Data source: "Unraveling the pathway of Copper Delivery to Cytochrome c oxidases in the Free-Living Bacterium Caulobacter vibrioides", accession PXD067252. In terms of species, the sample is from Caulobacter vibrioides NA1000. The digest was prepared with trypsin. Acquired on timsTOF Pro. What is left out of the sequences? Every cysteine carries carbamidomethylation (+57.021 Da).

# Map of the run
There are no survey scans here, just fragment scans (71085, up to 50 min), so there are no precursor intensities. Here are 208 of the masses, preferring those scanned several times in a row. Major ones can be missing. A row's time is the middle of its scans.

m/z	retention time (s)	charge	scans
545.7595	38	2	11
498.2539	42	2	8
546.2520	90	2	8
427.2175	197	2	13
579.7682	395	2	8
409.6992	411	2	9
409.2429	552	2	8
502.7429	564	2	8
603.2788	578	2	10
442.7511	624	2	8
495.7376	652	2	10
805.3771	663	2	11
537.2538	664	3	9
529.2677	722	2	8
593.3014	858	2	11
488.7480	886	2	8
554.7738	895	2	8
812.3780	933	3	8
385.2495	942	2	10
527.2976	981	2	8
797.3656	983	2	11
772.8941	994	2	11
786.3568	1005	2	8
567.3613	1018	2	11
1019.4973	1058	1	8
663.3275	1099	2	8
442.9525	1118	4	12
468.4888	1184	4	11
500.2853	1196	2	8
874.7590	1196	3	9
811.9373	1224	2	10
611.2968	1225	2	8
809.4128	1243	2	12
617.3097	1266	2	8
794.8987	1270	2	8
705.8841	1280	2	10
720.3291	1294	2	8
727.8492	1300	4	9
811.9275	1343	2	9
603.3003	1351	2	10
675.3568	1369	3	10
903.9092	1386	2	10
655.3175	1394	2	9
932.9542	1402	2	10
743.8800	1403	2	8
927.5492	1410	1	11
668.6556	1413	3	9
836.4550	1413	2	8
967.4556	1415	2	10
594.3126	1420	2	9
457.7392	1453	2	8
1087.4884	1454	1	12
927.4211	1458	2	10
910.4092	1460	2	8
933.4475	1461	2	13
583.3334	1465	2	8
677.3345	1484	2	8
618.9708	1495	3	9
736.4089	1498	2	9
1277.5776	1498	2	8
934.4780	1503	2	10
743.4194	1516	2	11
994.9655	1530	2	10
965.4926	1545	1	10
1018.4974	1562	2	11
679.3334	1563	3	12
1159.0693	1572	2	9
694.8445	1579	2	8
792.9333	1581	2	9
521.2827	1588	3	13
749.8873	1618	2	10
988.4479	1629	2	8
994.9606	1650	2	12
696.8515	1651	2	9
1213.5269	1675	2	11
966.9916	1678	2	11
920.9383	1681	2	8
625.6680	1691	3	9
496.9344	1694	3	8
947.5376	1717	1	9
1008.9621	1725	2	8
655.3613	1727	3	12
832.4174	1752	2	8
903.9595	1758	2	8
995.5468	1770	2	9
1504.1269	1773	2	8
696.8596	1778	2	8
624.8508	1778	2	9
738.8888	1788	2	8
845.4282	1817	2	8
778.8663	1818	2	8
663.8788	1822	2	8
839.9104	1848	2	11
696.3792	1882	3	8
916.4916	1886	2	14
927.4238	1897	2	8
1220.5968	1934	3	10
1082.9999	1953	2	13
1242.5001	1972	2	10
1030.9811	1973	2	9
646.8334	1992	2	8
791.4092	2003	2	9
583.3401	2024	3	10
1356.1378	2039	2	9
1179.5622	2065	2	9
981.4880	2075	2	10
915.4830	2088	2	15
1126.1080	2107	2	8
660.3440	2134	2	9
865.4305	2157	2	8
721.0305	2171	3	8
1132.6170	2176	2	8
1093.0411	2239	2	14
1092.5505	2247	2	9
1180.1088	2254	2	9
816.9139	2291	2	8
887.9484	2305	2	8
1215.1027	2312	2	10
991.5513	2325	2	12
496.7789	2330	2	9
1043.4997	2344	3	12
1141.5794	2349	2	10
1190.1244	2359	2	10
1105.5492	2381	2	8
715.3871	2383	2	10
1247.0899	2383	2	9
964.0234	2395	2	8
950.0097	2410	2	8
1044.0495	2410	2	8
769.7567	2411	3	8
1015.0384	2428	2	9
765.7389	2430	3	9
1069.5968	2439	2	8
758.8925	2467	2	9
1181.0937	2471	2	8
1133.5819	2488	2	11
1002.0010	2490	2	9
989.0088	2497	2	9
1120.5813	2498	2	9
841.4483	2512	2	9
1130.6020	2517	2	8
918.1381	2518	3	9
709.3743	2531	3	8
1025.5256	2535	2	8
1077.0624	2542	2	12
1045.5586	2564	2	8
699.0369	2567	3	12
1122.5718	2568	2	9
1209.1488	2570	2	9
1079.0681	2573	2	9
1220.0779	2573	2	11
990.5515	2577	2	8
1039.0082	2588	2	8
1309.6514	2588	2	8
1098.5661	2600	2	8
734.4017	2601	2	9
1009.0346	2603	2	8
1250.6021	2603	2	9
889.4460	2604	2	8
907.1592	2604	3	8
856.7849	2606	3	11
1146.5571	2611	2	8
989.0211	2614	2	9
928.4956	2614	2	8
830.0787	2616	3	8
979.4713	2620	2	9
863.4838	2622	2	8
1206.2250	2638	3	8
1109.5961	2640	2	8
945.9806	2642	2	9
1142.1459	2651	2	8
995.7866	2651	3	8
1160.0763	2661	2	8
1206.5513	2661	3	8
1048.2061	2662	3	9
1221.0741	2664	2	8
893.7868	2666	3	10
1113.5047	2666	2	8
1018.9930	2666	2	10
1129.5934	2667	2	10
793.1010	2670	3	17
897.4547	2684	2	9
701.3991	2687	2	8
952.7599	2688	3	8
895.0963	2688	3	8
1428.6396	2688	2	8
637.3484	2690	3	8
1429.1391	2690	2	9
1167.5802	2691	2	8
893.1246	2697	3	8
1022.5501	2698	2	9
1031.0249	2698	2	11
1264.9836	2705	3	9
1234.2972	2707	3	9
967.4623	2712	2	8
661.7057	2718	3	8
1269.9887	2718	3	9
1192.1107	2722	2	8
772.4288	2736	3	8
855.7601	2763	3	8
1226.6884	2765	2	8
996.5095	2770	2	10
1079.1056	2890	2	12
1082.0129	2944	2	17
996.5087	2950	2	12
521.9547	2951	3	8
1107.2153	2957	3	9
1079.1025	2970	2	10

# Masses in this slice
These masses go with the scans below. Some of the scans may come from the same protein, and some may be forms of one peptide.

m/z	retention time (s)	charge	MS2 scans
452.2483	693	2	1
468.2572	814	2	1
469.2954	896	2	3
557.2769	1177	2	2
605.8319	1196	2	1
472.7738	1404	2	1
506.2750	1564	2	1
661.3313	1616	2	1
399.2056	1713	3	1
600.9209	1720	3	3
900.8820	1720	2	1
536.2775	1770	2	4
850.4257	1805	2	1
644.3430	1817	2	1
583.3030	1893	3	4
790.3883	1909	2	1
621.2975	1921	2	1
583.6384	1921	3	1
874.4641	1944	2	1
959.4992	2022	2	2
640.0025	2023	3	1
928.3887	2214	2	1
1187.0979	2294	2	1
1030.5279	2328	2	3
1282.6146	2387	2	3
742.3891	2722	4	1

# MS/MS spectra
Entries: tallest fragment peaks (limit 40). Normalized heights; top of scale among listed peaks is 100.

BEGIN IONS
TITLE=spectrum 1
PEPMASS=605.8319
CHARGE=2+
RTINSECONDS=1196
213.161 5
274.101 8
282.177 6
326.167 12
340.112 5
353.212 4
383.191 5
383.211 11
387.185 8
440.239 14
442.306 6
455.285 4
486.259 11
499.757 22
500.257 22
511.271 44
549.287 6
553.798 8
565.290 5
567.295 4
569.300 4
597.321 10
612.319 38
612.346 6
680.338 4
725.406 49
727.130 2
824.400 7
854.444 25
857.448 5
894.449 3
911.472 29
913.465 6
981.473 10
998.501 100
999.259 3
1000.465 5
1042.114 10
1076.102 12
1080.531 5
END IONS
Best hit: LVSGELTAGHAR [secure]
From: Chromosome-partitioning protein ParB (parB, B8GW30)
Peaks accounted for:
213.161 b2+
274.101 internal-SGE
282.177 b3-H2O+
383.211 y3+
387.185 internal-SGEL
440.239 y4+
486.259 b5+
499.757 y10++
500.257 y10++ iso1
511.271 y5+
549.287 y11++
597.321 parent-NH3++
612.319 y6+
725.406 y7+
854.444 y8+
894.449 y9-NH3+
911.472 y9+
981.473 y10-NH3+
998.501 y10+
1080.531 y11-NH3+

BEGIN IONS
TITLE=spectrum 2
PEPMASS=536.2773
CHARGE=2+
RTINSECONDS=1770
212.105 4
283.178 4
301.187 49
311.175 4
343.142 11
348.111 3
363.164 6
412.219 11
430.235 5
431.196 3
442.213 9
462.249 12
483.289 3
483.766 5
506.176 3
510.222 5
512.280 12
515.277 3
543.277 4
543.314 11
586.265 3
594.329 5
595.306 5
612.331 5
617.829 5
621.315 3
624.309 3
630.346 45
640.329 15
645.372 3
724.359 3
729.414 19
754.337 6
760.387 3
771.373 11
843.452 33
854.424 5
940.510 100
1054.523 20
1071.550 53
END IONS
Best hit: MPNVSLEPGK [secure]
From: Zinc metalloprotease (CCNA_02914, A0A0H3CAA6)
Peaks accounted for:
283.178 y3-H2O+
301.187 y3+
343.142 b3+
412.219 y4-H2O+
430.235 y4+
442.213 b4+
462.249 y9-NH3++
543.314 y5+
612.331 y6-H2O+
630.346 y6+
640.329 internal-PNVSLE
729.414 y7+
754.337 b7-NH3+
771.373 b7+
843.452 y8+
940.510 y9+
1071.550 parent+

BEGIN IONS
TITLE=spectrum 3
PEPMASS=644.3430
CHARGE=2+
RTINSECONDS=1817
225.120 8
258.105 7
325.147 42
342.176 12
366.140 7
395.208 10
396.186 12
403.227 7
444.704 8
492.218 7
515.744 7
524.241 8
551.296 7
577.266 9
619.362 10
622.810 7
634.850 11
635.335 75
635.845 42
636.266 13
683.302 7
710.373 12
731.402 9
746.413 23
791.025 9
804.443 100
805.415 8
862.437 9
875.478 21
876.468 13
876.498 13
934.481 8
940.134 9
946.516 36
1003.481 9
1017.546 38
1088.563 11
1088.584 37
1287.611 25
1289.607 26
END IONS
Best hit: QAAAAAGQSLLMR [secure]
From: Glutamate 5-kinase (proB, B8GYI6)
Peaks accounted for:
325.147 b4-NH3+
342.176 b4+
395.208 b5-H2O+
396.186 b5-NH3+
524.241 b7-NH3+
619.362 y5+
635.335 parent-H2O++
804.443 y7+
875.478 y8+
946.516 y9+
1017.546 y10+
1088.584 y11+

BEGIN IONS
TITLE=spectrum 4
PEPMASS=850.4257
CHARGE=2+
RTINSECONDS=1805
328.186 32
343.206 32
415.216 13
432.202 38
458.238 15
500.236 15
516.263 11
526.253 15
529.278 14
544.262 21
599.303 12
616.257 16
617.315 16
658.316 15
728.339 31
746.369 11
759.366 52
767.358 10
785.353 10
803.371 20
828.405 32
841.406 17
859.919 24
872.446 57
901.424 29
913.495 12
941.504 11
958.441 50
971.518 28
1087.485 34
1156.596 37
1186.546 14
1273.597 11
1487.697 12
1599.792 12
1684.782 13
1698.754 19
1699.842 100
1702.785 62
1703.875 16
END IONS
Best hit: VIDSEGQVITEADPAR [secure]
From: Cell division protein FtsQ (ftsQ, B8H082)
Peaks accounted for:
328.186 b3+
343.206 y3+
415.216 b4+
458.238 y4+
516.263 a5+
526.253 b5-H2O+
529.278 y5+
544.262 b5+
658.316 y6+
759.366 y7+
828.405 b8+
872.446 y8+
913.495 a9+
941.504 b9+
971.518 y9+
1156.596 y11+
1487.697 y14+
1699.842 parent+

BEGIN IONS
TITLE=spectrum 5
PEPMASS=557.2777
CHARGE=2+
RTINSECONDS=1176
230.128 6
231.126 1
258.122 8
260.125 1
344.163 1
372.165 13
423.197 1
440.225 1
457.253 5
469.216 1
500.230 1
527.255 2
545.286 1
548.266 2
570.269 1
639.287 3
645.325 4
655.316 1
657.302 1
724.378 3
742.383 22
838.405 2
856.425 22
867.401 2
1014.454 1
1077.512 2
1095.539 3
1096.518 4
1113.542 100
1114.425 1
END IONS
Best hit: none found

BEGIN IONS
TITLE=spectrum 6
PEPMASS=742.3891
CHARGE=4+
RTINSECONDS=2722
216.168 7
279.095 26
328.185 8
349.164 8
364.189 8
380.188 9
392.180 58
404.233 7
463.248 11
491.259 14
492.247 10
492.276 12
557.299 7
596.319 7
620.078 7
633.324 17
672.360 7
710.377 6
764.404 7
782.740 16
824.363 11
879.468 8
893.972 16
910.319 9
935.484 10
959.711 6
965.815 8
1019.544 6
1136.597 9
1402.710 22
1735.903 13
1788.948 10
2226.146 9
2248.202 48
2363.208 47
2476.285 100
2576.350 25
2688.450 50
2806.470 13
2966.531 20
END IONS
Best hit: YDLVLDPNHLGLTIHESIGHPLELDR [probable]
From: Zinc metalloprotease (CCNA_02914, A0A0H3CAA6)
Peaks accounted for:
279.095 b2+
328.185 internal-DLV
349.164 internal-PNH
364.189 a3+
392.180 b3+
491.259 b4+
596.319 y16+++
633.324 y11++
879.468 y7+
893.972 y16++
1136.597 y10+
1402.710 y12+
2248.202 y20+
2363.208 y21+
2476.285 y22+
2688.450 y24+
2966.531 parent+

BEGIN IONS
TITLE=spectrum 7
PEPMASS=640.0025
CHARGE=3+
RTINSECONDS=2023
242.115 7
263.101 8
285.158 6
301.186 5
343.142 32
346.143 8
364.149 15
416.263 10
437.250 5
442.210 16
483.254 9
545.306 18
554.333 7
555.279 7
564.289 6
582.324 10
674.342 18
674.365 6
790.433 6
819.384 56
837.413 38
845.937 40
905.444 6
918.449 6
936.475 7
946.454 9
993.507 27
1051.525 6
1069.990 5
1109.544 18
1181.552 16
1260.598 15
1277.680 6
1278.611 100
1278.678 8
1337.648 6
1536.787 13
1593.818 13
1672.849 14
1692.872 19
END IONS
Best hit: VQPGSLGAVGFDDEGIKTK [probable]
From: Zinc metalloprotease (CCNA_02914, A0A0H3CAA6)
Peaks accounted for:
242.115 internal-PGS
285.158 internal-GAVG
483.254 internal-PGSLGA
554.333 a6+
555.279 y10++
564.289 y17+++
582.324 b6+
790.433 y7+
837.413 y17-NH3++
845.937 y17++
905.444 y8+
1109.544 y10+
1536.787 y15+
1593.818 y16+
1672.849 y17-H2O+

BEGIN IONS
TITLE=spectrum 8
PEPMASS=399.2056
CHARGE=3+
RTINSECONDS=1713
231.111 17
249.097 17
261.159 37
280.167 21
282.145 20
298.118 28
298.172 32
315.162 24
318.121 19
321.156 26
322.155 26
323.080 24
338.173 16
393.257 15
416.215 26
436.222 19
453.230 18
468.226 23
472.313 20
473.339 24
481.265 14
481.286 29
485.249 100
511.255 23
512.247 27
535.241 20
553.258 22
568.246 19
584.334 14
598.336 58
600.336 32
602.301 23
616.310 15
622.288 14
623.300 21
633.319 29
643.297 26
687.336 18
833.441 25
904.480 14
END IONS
Best hit: QFGQHIFYR [probable]
From: Cell wall hydrolase family protein (CCNA_02965, A0A0H3CB37)
Peaks accounted for:
321.156 y2-NH3+
468.226 y3-NH3+
485.249 y3+
511.255 b8++
598.336 y4+

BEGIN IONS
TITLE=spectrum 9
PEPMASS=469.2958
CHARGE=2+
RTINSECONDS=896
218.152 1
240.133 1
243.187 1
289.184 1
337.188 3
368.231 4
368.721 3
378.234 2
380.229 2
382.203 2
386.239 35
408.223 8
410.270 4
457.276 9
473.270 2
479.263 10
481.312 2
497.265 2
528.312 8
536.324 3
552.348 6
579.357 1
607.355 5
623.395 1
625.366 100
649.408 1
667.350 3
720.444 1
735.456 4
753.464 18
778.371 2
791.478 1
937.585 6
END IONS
Best hit: ALKPAAPAAK [secure]
From: Carboxypeptidase Q (CCNA_02627, A0A0H3CB13)
Peaks accounted for:
218.152 y2+
240.133 internal-PAA
289.184 y3+
337.188 internal-PAAP
368.231 y4-H2O+
368.721 y8-NH3++
386.239 y4+
408.223 internal-PAAPA
410.270 b4+
457.276 y5+
479.263 internal-PAAPAA
481.312 b5+
528.312 y6+
552.348 b6+
625.366 y7+
649.408 b7+
720.444 b8+
753.464 y8+
791.478 b9+
937.585 parent+

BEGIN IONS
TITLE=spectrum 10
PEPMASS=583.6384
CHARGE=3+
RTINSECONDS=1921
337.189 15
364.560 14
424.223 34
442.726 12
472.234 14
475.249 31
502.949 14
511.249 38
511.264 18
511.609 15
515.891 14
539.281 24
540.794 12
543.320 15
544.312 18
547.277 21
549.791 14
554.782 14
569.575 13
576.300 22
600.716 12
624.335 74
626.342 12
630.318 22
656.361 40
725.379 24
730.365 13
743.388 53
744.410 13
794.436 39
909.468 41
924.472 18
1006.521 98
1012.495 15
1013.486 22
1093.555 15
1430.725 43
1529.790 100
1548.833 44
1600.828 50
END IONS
Best hit: AEDKVLSPN[Deamidated]GIISYNK [secure]
From: Zinc metalloprotease (CCNA_02914, A0A0H3CAA6)
Peaks accounted for:
424.223 y3+
511.249 y4+
547.277 y10++
554.782 b11-NH3++
624.335 y5+
656.361 b6+
725.379 b7-H2O+
743.388 b7+
794.436 y7+
909.468 y8+
1006.521 y9+
1012.495 b10+
1093.555 y10+
1548.833 y14+

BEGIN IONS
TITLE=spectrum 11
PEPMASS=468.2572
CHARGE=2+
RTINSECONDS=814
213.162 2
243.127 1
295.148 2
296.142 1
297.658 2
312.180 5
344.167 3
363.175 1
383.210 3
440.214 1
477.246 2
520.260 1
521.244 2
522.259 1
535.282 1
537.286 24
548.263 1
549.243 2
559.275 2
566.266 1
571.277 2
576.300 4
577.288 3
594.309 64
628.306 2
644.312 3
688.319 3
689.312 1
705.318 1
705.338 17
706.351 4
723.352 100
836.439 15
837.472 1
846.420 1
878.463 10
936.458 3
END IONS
Best hit: VIEGPGAHR [secure]
From: Molybdenum cofactor sulfurase related protein (CCNA_00915, A0A0H3C6N0)
Peaks accounted for:
213.162 b2+
295.148 y2-NH3+
297.658 y6++
312.180 y2+
363.175 internal-PGAH
383.210 y3+
520.260 y5-NH3+
535.282 b6-H2O+
537.286 y5+
577.288 y6-NH3+
594.309 y6+
705.338 y7-H2O+
723.352 y7+
836.439 y8+

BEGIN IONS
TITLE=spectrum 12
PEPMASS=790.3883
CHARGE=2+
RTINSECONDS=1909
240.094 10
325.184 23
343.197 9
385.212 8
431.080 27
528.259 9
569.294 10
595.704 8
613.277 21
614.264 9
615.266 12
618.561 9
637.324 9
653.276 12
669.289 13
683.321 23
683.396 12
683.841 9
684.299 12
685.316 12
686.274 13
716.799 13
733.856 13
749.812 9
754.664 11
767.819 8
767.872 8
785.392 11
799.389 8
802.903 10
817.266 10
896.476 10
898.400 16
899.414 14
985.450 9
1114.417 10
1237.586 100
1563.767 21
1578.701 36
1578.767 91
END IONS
Best hit: ITQPLEDVAYQM[Oxidation]R [secure]
From: Zinc metalloprotease (CCNA_02914, A0A0H3CAA6)
Peaks accounted for:
325.184 b3-H2O+
343.197 b3+
613.277 y4+
683.321 y11++
733.856 y12++
896.476 b8+
898.400 y7+
1237.586 y10+

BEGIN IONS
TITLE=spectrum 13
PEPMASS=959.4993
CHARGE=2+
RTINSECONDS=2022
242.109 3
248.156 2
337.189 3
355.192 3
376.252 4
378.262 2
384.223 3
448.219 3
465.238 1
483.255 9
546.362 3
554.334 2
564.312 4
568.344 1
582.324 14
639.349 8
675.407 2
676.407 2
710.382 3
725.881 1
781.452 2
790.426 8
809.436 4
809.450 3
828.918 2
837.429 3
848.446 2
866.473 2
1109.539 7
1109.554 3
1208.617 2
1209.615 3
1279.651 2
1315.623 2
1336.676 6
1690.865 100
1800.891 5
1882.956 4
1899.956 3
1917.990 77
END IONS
The same neutral mass as scan 7, in a different charge state and at about the same time. Recurring here: scan 7's b6+, y7+ and y10+.
Best hit: VQPGSLGAVGFDDEGIKTK [secure]
From: Zinc metalloprotease (CCNA_02914, A0A0H3CAA6)
Peaks accounted for:
248.156 y2+
376.252 y3+
483.255 internal-PGSLGA
546.362 y5+
564.312 b6-H2O+
582.324 b6+
639.349 b7+
675.407 y6+
710.382 b8+
781.452 a9+
790.426 y7+
809.450 b9+
837.429 y17-NH3++
866.473 b10+
1109.554 y10+
1208.617 y11+
1209.615 y11+ iso1
1279.651 y12+
1336.676 y13+
1690.865 y17+
1800.891 y18-H2O+
1917.990 parent+

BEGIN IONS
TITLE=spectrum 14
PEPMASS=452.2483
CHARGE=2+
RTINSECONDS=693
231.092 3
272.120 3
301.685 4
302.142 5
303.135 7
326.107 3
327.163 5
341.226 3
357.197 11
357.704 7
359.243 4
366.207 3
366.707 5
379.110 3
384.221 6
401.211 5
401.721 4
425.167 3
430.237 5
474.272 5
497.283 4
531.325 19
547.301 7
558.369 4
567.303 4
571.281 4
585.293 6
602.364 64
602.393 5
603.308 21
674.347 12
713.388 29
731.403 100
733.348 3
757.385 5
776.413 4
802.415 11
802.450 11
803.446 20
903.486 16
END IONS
Best hit: TAEALRDK [secure]
From: Carboxypeptidase Q (CCNA_02627, A0A0H3CB13)
Peaks accounted for:
301.685 y5++
357.197 y6-H2O++
366.207 y6++
401.211 y3-NH3+
401.721 y7++
531.325 y4+
602.364 y5+
713.388 y6-H2O+
731.403 y6+
757.385 b7+
802.450 y7+
903.486 parent+

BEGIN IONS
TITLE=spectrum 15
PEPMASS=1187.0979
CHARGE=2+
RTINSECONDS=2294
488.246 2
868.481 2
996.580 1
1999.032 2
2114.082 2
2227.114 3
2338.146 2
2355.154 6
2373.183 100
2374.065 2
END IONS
Best hit: YPSYGLNYYQQKPVALINNQ [probable]
From: Kappa-casein (CSN3, P02668, Bos taurus), a common contaminant
Peaks accounted for:
488.246 y4+
868.481 y8+
996.580 y9+
1999.032 b17+
2227.114 b19+
2373.183 parent+

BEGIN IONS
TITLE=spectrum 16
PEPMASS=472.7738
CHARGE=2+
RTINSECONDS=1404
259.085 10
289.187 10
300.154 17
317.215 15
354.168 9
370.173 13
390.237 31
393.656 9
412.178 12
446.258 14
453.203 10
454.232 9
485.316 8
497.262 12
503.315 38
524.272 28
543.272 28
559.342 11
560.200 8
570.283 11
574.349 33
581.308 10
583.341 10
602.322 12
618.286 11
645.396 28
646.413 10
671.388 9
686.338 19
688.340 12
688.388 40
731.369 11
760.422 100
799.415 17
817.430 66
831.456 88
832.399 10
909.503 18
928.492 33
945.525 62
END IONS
Best hit: LADAALTAAK [secure]
From: Zinc metalloprotease (CCNA_02914, A0A0H3CAA6)
Peaks accounted for:
289.187 y3+
300.154 b3+
390.237 y4+
485.316 y5-H2O+
503.315 y5+
574.349 y6+
645.396 y7+
760.422 y8+
831.456 y9+

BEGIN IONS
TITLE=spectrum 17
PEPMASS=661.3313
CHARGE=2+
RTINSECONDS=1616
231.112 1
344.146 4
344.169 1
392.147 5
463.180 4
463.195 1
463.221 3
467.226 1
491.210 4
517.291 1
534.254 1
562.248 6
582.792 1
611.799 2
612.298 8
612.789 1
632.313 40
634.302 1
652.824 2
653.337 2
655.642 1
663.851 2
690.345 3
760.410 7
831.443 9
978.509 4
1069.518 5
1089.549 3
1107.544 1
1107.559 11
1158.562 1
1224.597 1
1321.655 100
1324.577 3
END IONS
Best hit: VDEFAKPSWSR [secure]
From: Carboxypeptidase Q (CCNA_02627, A0A0H3CB13)
Peaks accounted for:
344.146 b3+
392.147 internal-DEF
463.180 internal-DEFA
463.221 a4+
491.210 b4+
534.254 a5+
562.248 b5+
611.799 y10++
632.313 y5+
652.824 parent-NH3++
690.345 b6+
760.410 y6+
831.443 y7+
978.509 y8+
1089.549 y9-H2O+
1107.559 y9+
1321.655 parent+

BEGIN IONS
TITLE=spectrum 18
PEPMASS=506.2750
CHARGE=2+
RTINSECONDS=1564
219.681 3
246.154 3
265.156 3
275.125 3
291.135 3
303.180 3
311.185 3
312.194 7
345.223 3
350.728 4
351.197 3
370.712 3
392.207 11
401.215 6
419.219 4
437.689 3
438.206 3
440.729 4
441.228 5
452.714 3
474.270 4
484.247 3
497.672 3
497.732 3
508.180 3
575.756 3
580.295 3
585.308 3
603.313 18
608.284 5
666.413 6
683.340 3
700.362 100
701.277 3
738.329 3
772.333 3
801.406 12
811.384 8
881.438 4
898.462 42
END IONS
Best hit: IPTPEEVAR [secure]
From: Cell wall hydrolase family protein (CCNA_02965, A0A0H3CB37)
Peaks accounted for:
246.154 y2+
312.194 b3+
345.223 y3+
392.207 y7-H2O++
401.215 y7++
440.729 y8-H2O++
441.228 y8-NH3++
474.270 y4+
585.308 y5-H2O+
603.313 y5+
683.340 y6-NH3+
700.362 y6+
801.406 y7+
881.438 y8-NH3+
898.462 y8+

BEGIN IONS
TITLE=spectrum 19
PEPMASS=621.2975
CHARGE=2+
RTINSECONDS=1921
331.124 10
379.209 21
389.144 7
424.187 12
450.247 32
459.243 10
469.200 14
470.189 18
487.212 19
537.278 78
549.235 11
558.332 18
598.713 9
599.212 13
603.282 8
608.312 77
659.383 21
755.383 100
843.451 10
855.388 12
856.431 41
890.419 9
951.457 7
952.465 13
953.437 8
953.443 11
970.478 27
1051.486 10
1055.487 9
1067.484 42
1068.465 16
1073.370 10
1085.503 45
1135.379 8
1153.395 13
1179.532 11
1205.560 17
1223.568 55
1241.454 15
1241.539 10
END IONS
Best hit: GVDNTFASAGFR [secure]
From: Cell division protein FtsQ (ftsQ, B8H082)
Peaks accounted for:
331.124 internal-DNT
379.209 y3+
450.247 y4+
469.200 b5-H2O+
470.189 b5-NH3+
487.212 b5+
537.278 y5+
608.312 y6+
755.383 y7+
856.431 y8+
952.465 y9-H2O+
953.443 y9-NH3+
970.478 y9+
1067.484 b11+
1068.465 y10-NH3+
1085.503 y10+

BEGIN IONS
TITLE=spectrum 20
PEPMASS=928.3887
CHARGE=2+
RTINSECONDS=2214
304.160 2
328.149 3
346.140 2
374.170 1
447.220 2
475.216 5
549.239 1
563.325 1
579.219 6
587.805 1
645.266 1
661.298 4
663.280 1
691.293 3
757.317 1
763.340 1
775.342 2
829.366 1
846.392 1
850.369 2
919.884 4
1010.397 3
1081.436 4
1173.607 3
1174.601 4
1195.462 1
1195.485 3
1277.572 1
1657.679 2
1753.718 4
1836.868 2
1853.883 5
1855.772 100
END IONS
Best hit: TPEFWNACSAICDER [secure]
From: Zinc metalloprotease (CCNA_02914, A0A0H3CAA6)
Peaks accounted for:
304.160 y2+
328.149 b3+
374.170 internal-PEF
475.216 b4+
579.219 y4+
661.298 b5+
691.293 y11++
757.317 b6-H2O+
763.340 y6+
775.342 b6+
829.366 b7-NH3+
846.392 b7+
850.369 y7+
919.884 parent-NH3++
1010.397 y8+
1081.436 y9+
1195.485 y10+
1277.572 b11+
1657.679 y13+
1855.772 parent+

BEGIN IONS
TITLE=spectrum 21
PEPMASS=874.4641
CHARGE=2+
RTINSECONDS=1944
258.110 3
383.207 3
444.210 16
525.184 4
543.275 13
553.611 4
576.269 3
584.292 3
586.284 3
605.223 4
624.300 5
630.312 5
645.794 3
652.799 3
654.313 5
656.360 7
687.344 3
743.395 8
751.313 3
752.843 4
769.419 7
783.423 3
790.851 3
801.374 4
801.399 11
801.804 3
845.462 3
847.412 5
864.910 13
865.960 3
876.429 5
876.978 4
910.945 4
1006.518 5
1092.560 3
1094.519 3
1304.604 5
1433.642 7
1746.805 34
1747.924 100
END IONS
Compared with scan 10, this peptide measures about 0.98 Da lighter. The peaks in common include that scan's b6+ and b7+. Moved by the same mass: that scan's y10+ to 1092.560.
Best hit: AEDKVLSPNGIISYNK [probable]
From: Zinc metalloprotease (CCNA_02914, A0A0H3CAA6)
Peaks accounted for:
444.210 b4+
543.275 b5+
656.360 b6+
743.395 b7+
801.399 b15++
865.960 parent-NH3++
1092.560 y10+
1747.924 parent+

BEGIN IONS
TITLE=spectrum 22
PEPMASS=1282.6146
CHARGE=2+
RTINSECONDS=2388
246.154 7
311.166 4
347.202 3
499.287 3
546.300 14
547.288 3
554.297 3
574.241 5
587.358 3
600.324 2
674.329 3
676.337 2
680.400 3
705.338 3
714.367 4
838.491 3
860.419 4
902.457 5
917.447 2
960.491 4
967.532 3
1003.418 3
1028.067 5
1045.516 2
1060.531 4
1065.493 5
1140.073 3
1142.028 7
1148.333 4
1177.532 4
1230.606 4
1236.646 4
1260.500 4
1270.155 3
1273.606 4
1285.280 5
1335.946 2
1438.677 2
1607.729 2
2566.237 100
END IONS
Best hit: VIAN[Deamidated]GAWGFAATNNMSPESVAQTAR [uncertain]
From: Zinc metalloprotease (CCNA_02914, A0A0H3CAA6), if the peptide is right
Peaks accounted for:
246.154 y2+
347.202 y3+
546.300 y5+
917.447 b9+
1045.516 y10+
1273.606 parent-H2O++

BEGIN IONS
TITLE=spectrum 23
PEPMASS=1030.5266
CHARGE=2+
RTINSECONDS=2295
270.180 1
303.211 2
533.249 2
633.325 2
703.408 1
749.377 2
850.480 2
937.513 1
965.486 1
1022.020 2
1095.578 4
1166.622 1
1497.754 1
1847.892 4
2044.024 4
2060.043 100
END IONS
Best hit: VLGYEANFAGTSFATLDKR [secure]
From: Zinc metalloprotease (CCNA_02914, A0A0H3CAA6)
Peaks accounted for:
270.180 b3+
303.211 y2+
633.325 b6+
703.408 y6+
850.480 y7+
937.513 y8+
965.486 b9+
1022.020 parent-NH3++
1095.578 y10+
1166.622 y11+
1847.892 y17+
2060.043 parent+

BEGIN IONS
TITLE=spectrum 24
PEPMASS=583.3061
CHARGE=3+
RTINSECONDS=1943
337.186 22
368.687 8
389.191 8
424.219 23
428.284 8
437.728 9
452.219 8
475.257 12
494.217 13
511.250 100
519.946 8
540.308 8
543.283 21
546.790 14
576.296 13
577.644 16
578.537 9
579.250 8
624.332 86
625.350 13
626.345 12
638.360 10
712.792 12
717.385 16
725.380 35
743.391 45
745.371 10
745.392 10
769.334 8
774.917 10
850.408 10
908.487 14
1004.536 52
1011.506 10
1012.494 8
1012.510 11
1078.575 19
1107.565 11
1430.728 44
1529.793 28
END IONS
Relative to scan 10, this peptide measures about 1.00 Da lighter. Recurring here: scan 10's b7+, y3+, y4+ and y5+. Shifted by that mass, divided by the ion's charge: that scan's b10+ to 1011.506, y8+ to 908.487, y10++ to 546.790.
Best hit: AEDKVLSPNGIISYNK [probable]
From: Zinc metalloprotease (CCNA_02914, A0A0H3CAA6)
Peaks accounted for:
424.219 y3+
428.284 internal-KVLS
494.217 y4-NH3+
511.250 y4+
543.283 b5+
546.790 y10++
577.644 parent-NH3+++
624.332 y5+
638.360 b6-H2O+
725.380 b7-H2O+
743.391 b7+
908.487 y8+
1011.506 b10+
1012.510 b10+ iso1
1107.565 b11-NH3+

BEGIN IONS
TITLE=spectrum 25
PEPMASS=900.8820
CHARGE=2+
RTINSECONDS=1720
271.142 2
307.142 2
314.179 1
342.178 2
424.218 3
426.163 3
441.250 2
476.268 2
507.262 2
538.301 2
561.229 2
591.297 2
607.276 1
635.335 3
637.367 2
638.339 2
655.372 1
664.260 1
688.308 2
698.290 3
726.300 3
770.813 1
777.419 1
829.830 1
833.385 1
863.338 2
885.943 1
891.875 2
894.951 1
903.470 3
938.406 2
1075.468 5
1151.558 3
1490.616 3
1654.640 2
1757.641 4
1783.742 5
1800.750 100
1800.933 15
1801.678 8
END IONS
Best hit: YFDYHHTMDDTLDK [probable]
From: Carboxypeptidase Q (CCNA_02627, A0A0H3CB13)
Peaks accounted for:
426.163 b3+
476.268 y4+
591.297 y5+
688.308 y11++
863.338 b6+
891.875 parent-H2O++
938.406 y8+
1075.468 y9+
1490.616 y12+
1654.640 b13+
1800.750 parent+

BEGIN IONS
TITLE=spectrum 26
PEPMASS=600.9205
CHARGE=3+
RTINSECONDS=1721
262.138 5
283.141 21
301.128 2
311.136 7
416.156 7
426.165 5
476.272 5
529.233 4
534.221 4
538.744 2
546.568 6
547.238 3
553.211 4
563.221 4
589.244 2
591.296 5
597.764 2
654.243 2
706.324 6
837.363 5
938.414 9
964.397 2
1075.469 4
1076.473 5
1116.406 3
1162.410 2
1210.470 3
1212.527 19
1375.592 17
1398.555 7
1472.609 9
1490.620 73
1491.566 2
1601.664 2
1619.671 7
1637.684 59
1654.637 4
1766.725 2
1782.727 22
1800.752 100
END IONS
The same neutral mass as scan 25, in a different charge state and at about the same time. Shared peaks include scan 25's b3+, b13+, y4+, y5+, y8+, y9+ and y12+.
Best hit: YFDYHHTMDDTLDK [secure]
From: Carboxypeptidase Q (CCNA_02627, A0A0H3CB13)
Peaks accounted for:
262.138 y2+
283.141 a2+
301.128 internal-YH
311.136 b2+
416.156 internal-DYH
426.165 b3+
476.272 y4+
529.233 y9-H2O++
546.568 y13+++
553.211 internal-DYHH
563.221 internal-FDYH
591.296 y5+
597.764 y10-H2O++
654.243 b10-H2O++
706.324 y6+
837.363 y7+
938.414 y8+
964.397 b7+
1075.469 y9+
1076.473 y9+ iso1
1210.470 b9+
1212.527 y10+
1375.592 y11+
1472.609 y12-H2O+
1490.620 y12+
1619.671 y13-H2O+
1637.684 y13+
1654.637 b13+
1800.752 parent+

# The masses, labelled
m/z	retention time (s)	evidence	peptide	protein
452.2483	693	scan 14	TAEALRDK	Carboxypeptidase Q (A0A0H3CB13)
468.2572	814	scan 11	VIEGPGAHR	Molybdenum cofactor sulfurase related protein (A0A0H3C6N0)
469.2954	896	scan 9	ALKPAAPAAK	Carboxypeptidase Q (A0A0H3CB13)
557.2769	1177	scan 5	no label	-
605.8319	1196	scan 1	LVSGELTAGHAR	parB
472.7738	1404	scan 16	LADAALTAAK	Zinc metalloprotease (A0A0H3CAA6)
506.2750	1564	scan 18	IPTPEEVAR	Cell wall hydrolase family protein (A0A0H3CB37)
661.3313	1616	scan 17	VDEFAKPSWSR	Carboxypeptidase Q (A0A0H3CB13)
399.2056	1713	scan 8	QFGQHIFYR	Cell wall hydrolase family protein (A0A0H3CB37)
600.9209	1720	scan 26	YFDYHHTMDDTLDK	Carboxypeptidase Q (A0A0H3CB13)
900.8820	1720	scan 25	YFDYHHTMDDTLDK	Carboxypeptidase Q (A0A0H3CB13)
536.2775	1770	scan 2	MPNVSLEPGK	Zinc metalloprotease (A0A0H3CAA6)
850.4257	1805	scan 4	VIDSEGQVITEADPAR	ftsQ
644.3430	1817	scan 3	QAAAAAGQSLLMR	proB
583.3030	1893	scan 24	AEDKVLSPNGIISYNK	Zinc metalloprotease (A0A0H3CAA6)
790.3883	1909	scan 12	ITQPLEDVAYQM[Oxidation]R	Zinc metalloprotease (A0A0H3CAA6)
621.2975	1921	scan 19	GVDNTFASAGFR	ftsQ
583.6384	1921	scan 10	AEDKVLSPN[Deamidated]GIISYNK	Zinc metalloprotease (A0A0H3CAA6)
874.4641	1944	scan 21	AEDKVLSPNGIISYNK	Zinc metalloprotease (A0A0H3CAA6)
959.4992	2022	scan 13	VQPGSLGAVGFDDEGIKTK	Zinc metalloprotease (A0A0H3CAA6)
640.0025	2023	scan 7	VQPGSLGAVGFDDEGIKTK	Zinc metalloprotease (A0A0H3CAA6)
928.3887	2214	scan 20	TPEFWNACSAICDER	Zinc metalloprotease (A0A0H3CAA6)
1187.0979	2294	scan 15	YPSYGLNYYQQKPVALINNQ	CSN3 of Bos taurus, a contaminant
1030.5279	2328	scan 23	VLGYEANFAGTSFATLDKR	Zinc metalloprotease (A0A0H3CAA6)
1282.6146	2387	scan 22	VIAN[Deamidated]GAWGFAATNNMSPESVAQTAR (uncertain)	Zinc metalloprotease (A0A0H3CAA6), if the peptide is right
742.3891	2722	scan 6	YDLVLDPNHLGLTIHESIGHPLELDR	Zinc metalloprotease (A0A0H3CAA6)

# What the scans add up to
- Scans 2, 6, 7, 10, 12, 13, 16, 20, 21, 23 and 24: 8 peptides of Zinc metalloprotease (CCNA_02914, A0A0H3CAA6). These scans cover residues 43-52, 247-262, 291-335, 353-371, 416-425 and 473-500 of its 543 residues. Scan 22 may belong here too.
- Scans 4 and 19: 2 peptides of Cell division protein FtsQ (ftsQ, B8H082). These scans cover residues 84-95 and 176-191 of its 302 residues.
- Scans 8 and 18: 2 peptides of Cell wall hydrolase family protein (CCNA_02965, A0A0H3CB37). These scans cover residues 256-264 and 364-372 of its 413 residues.
- Scans 9, 14, 17, 25 and 26: 4 peptides of Carboxypeptidase Q (CCNA_02627, A0A0H3CB13). These scans cover residues 28-35, 84-94, 416-429 and 458-467 of its 467 residues.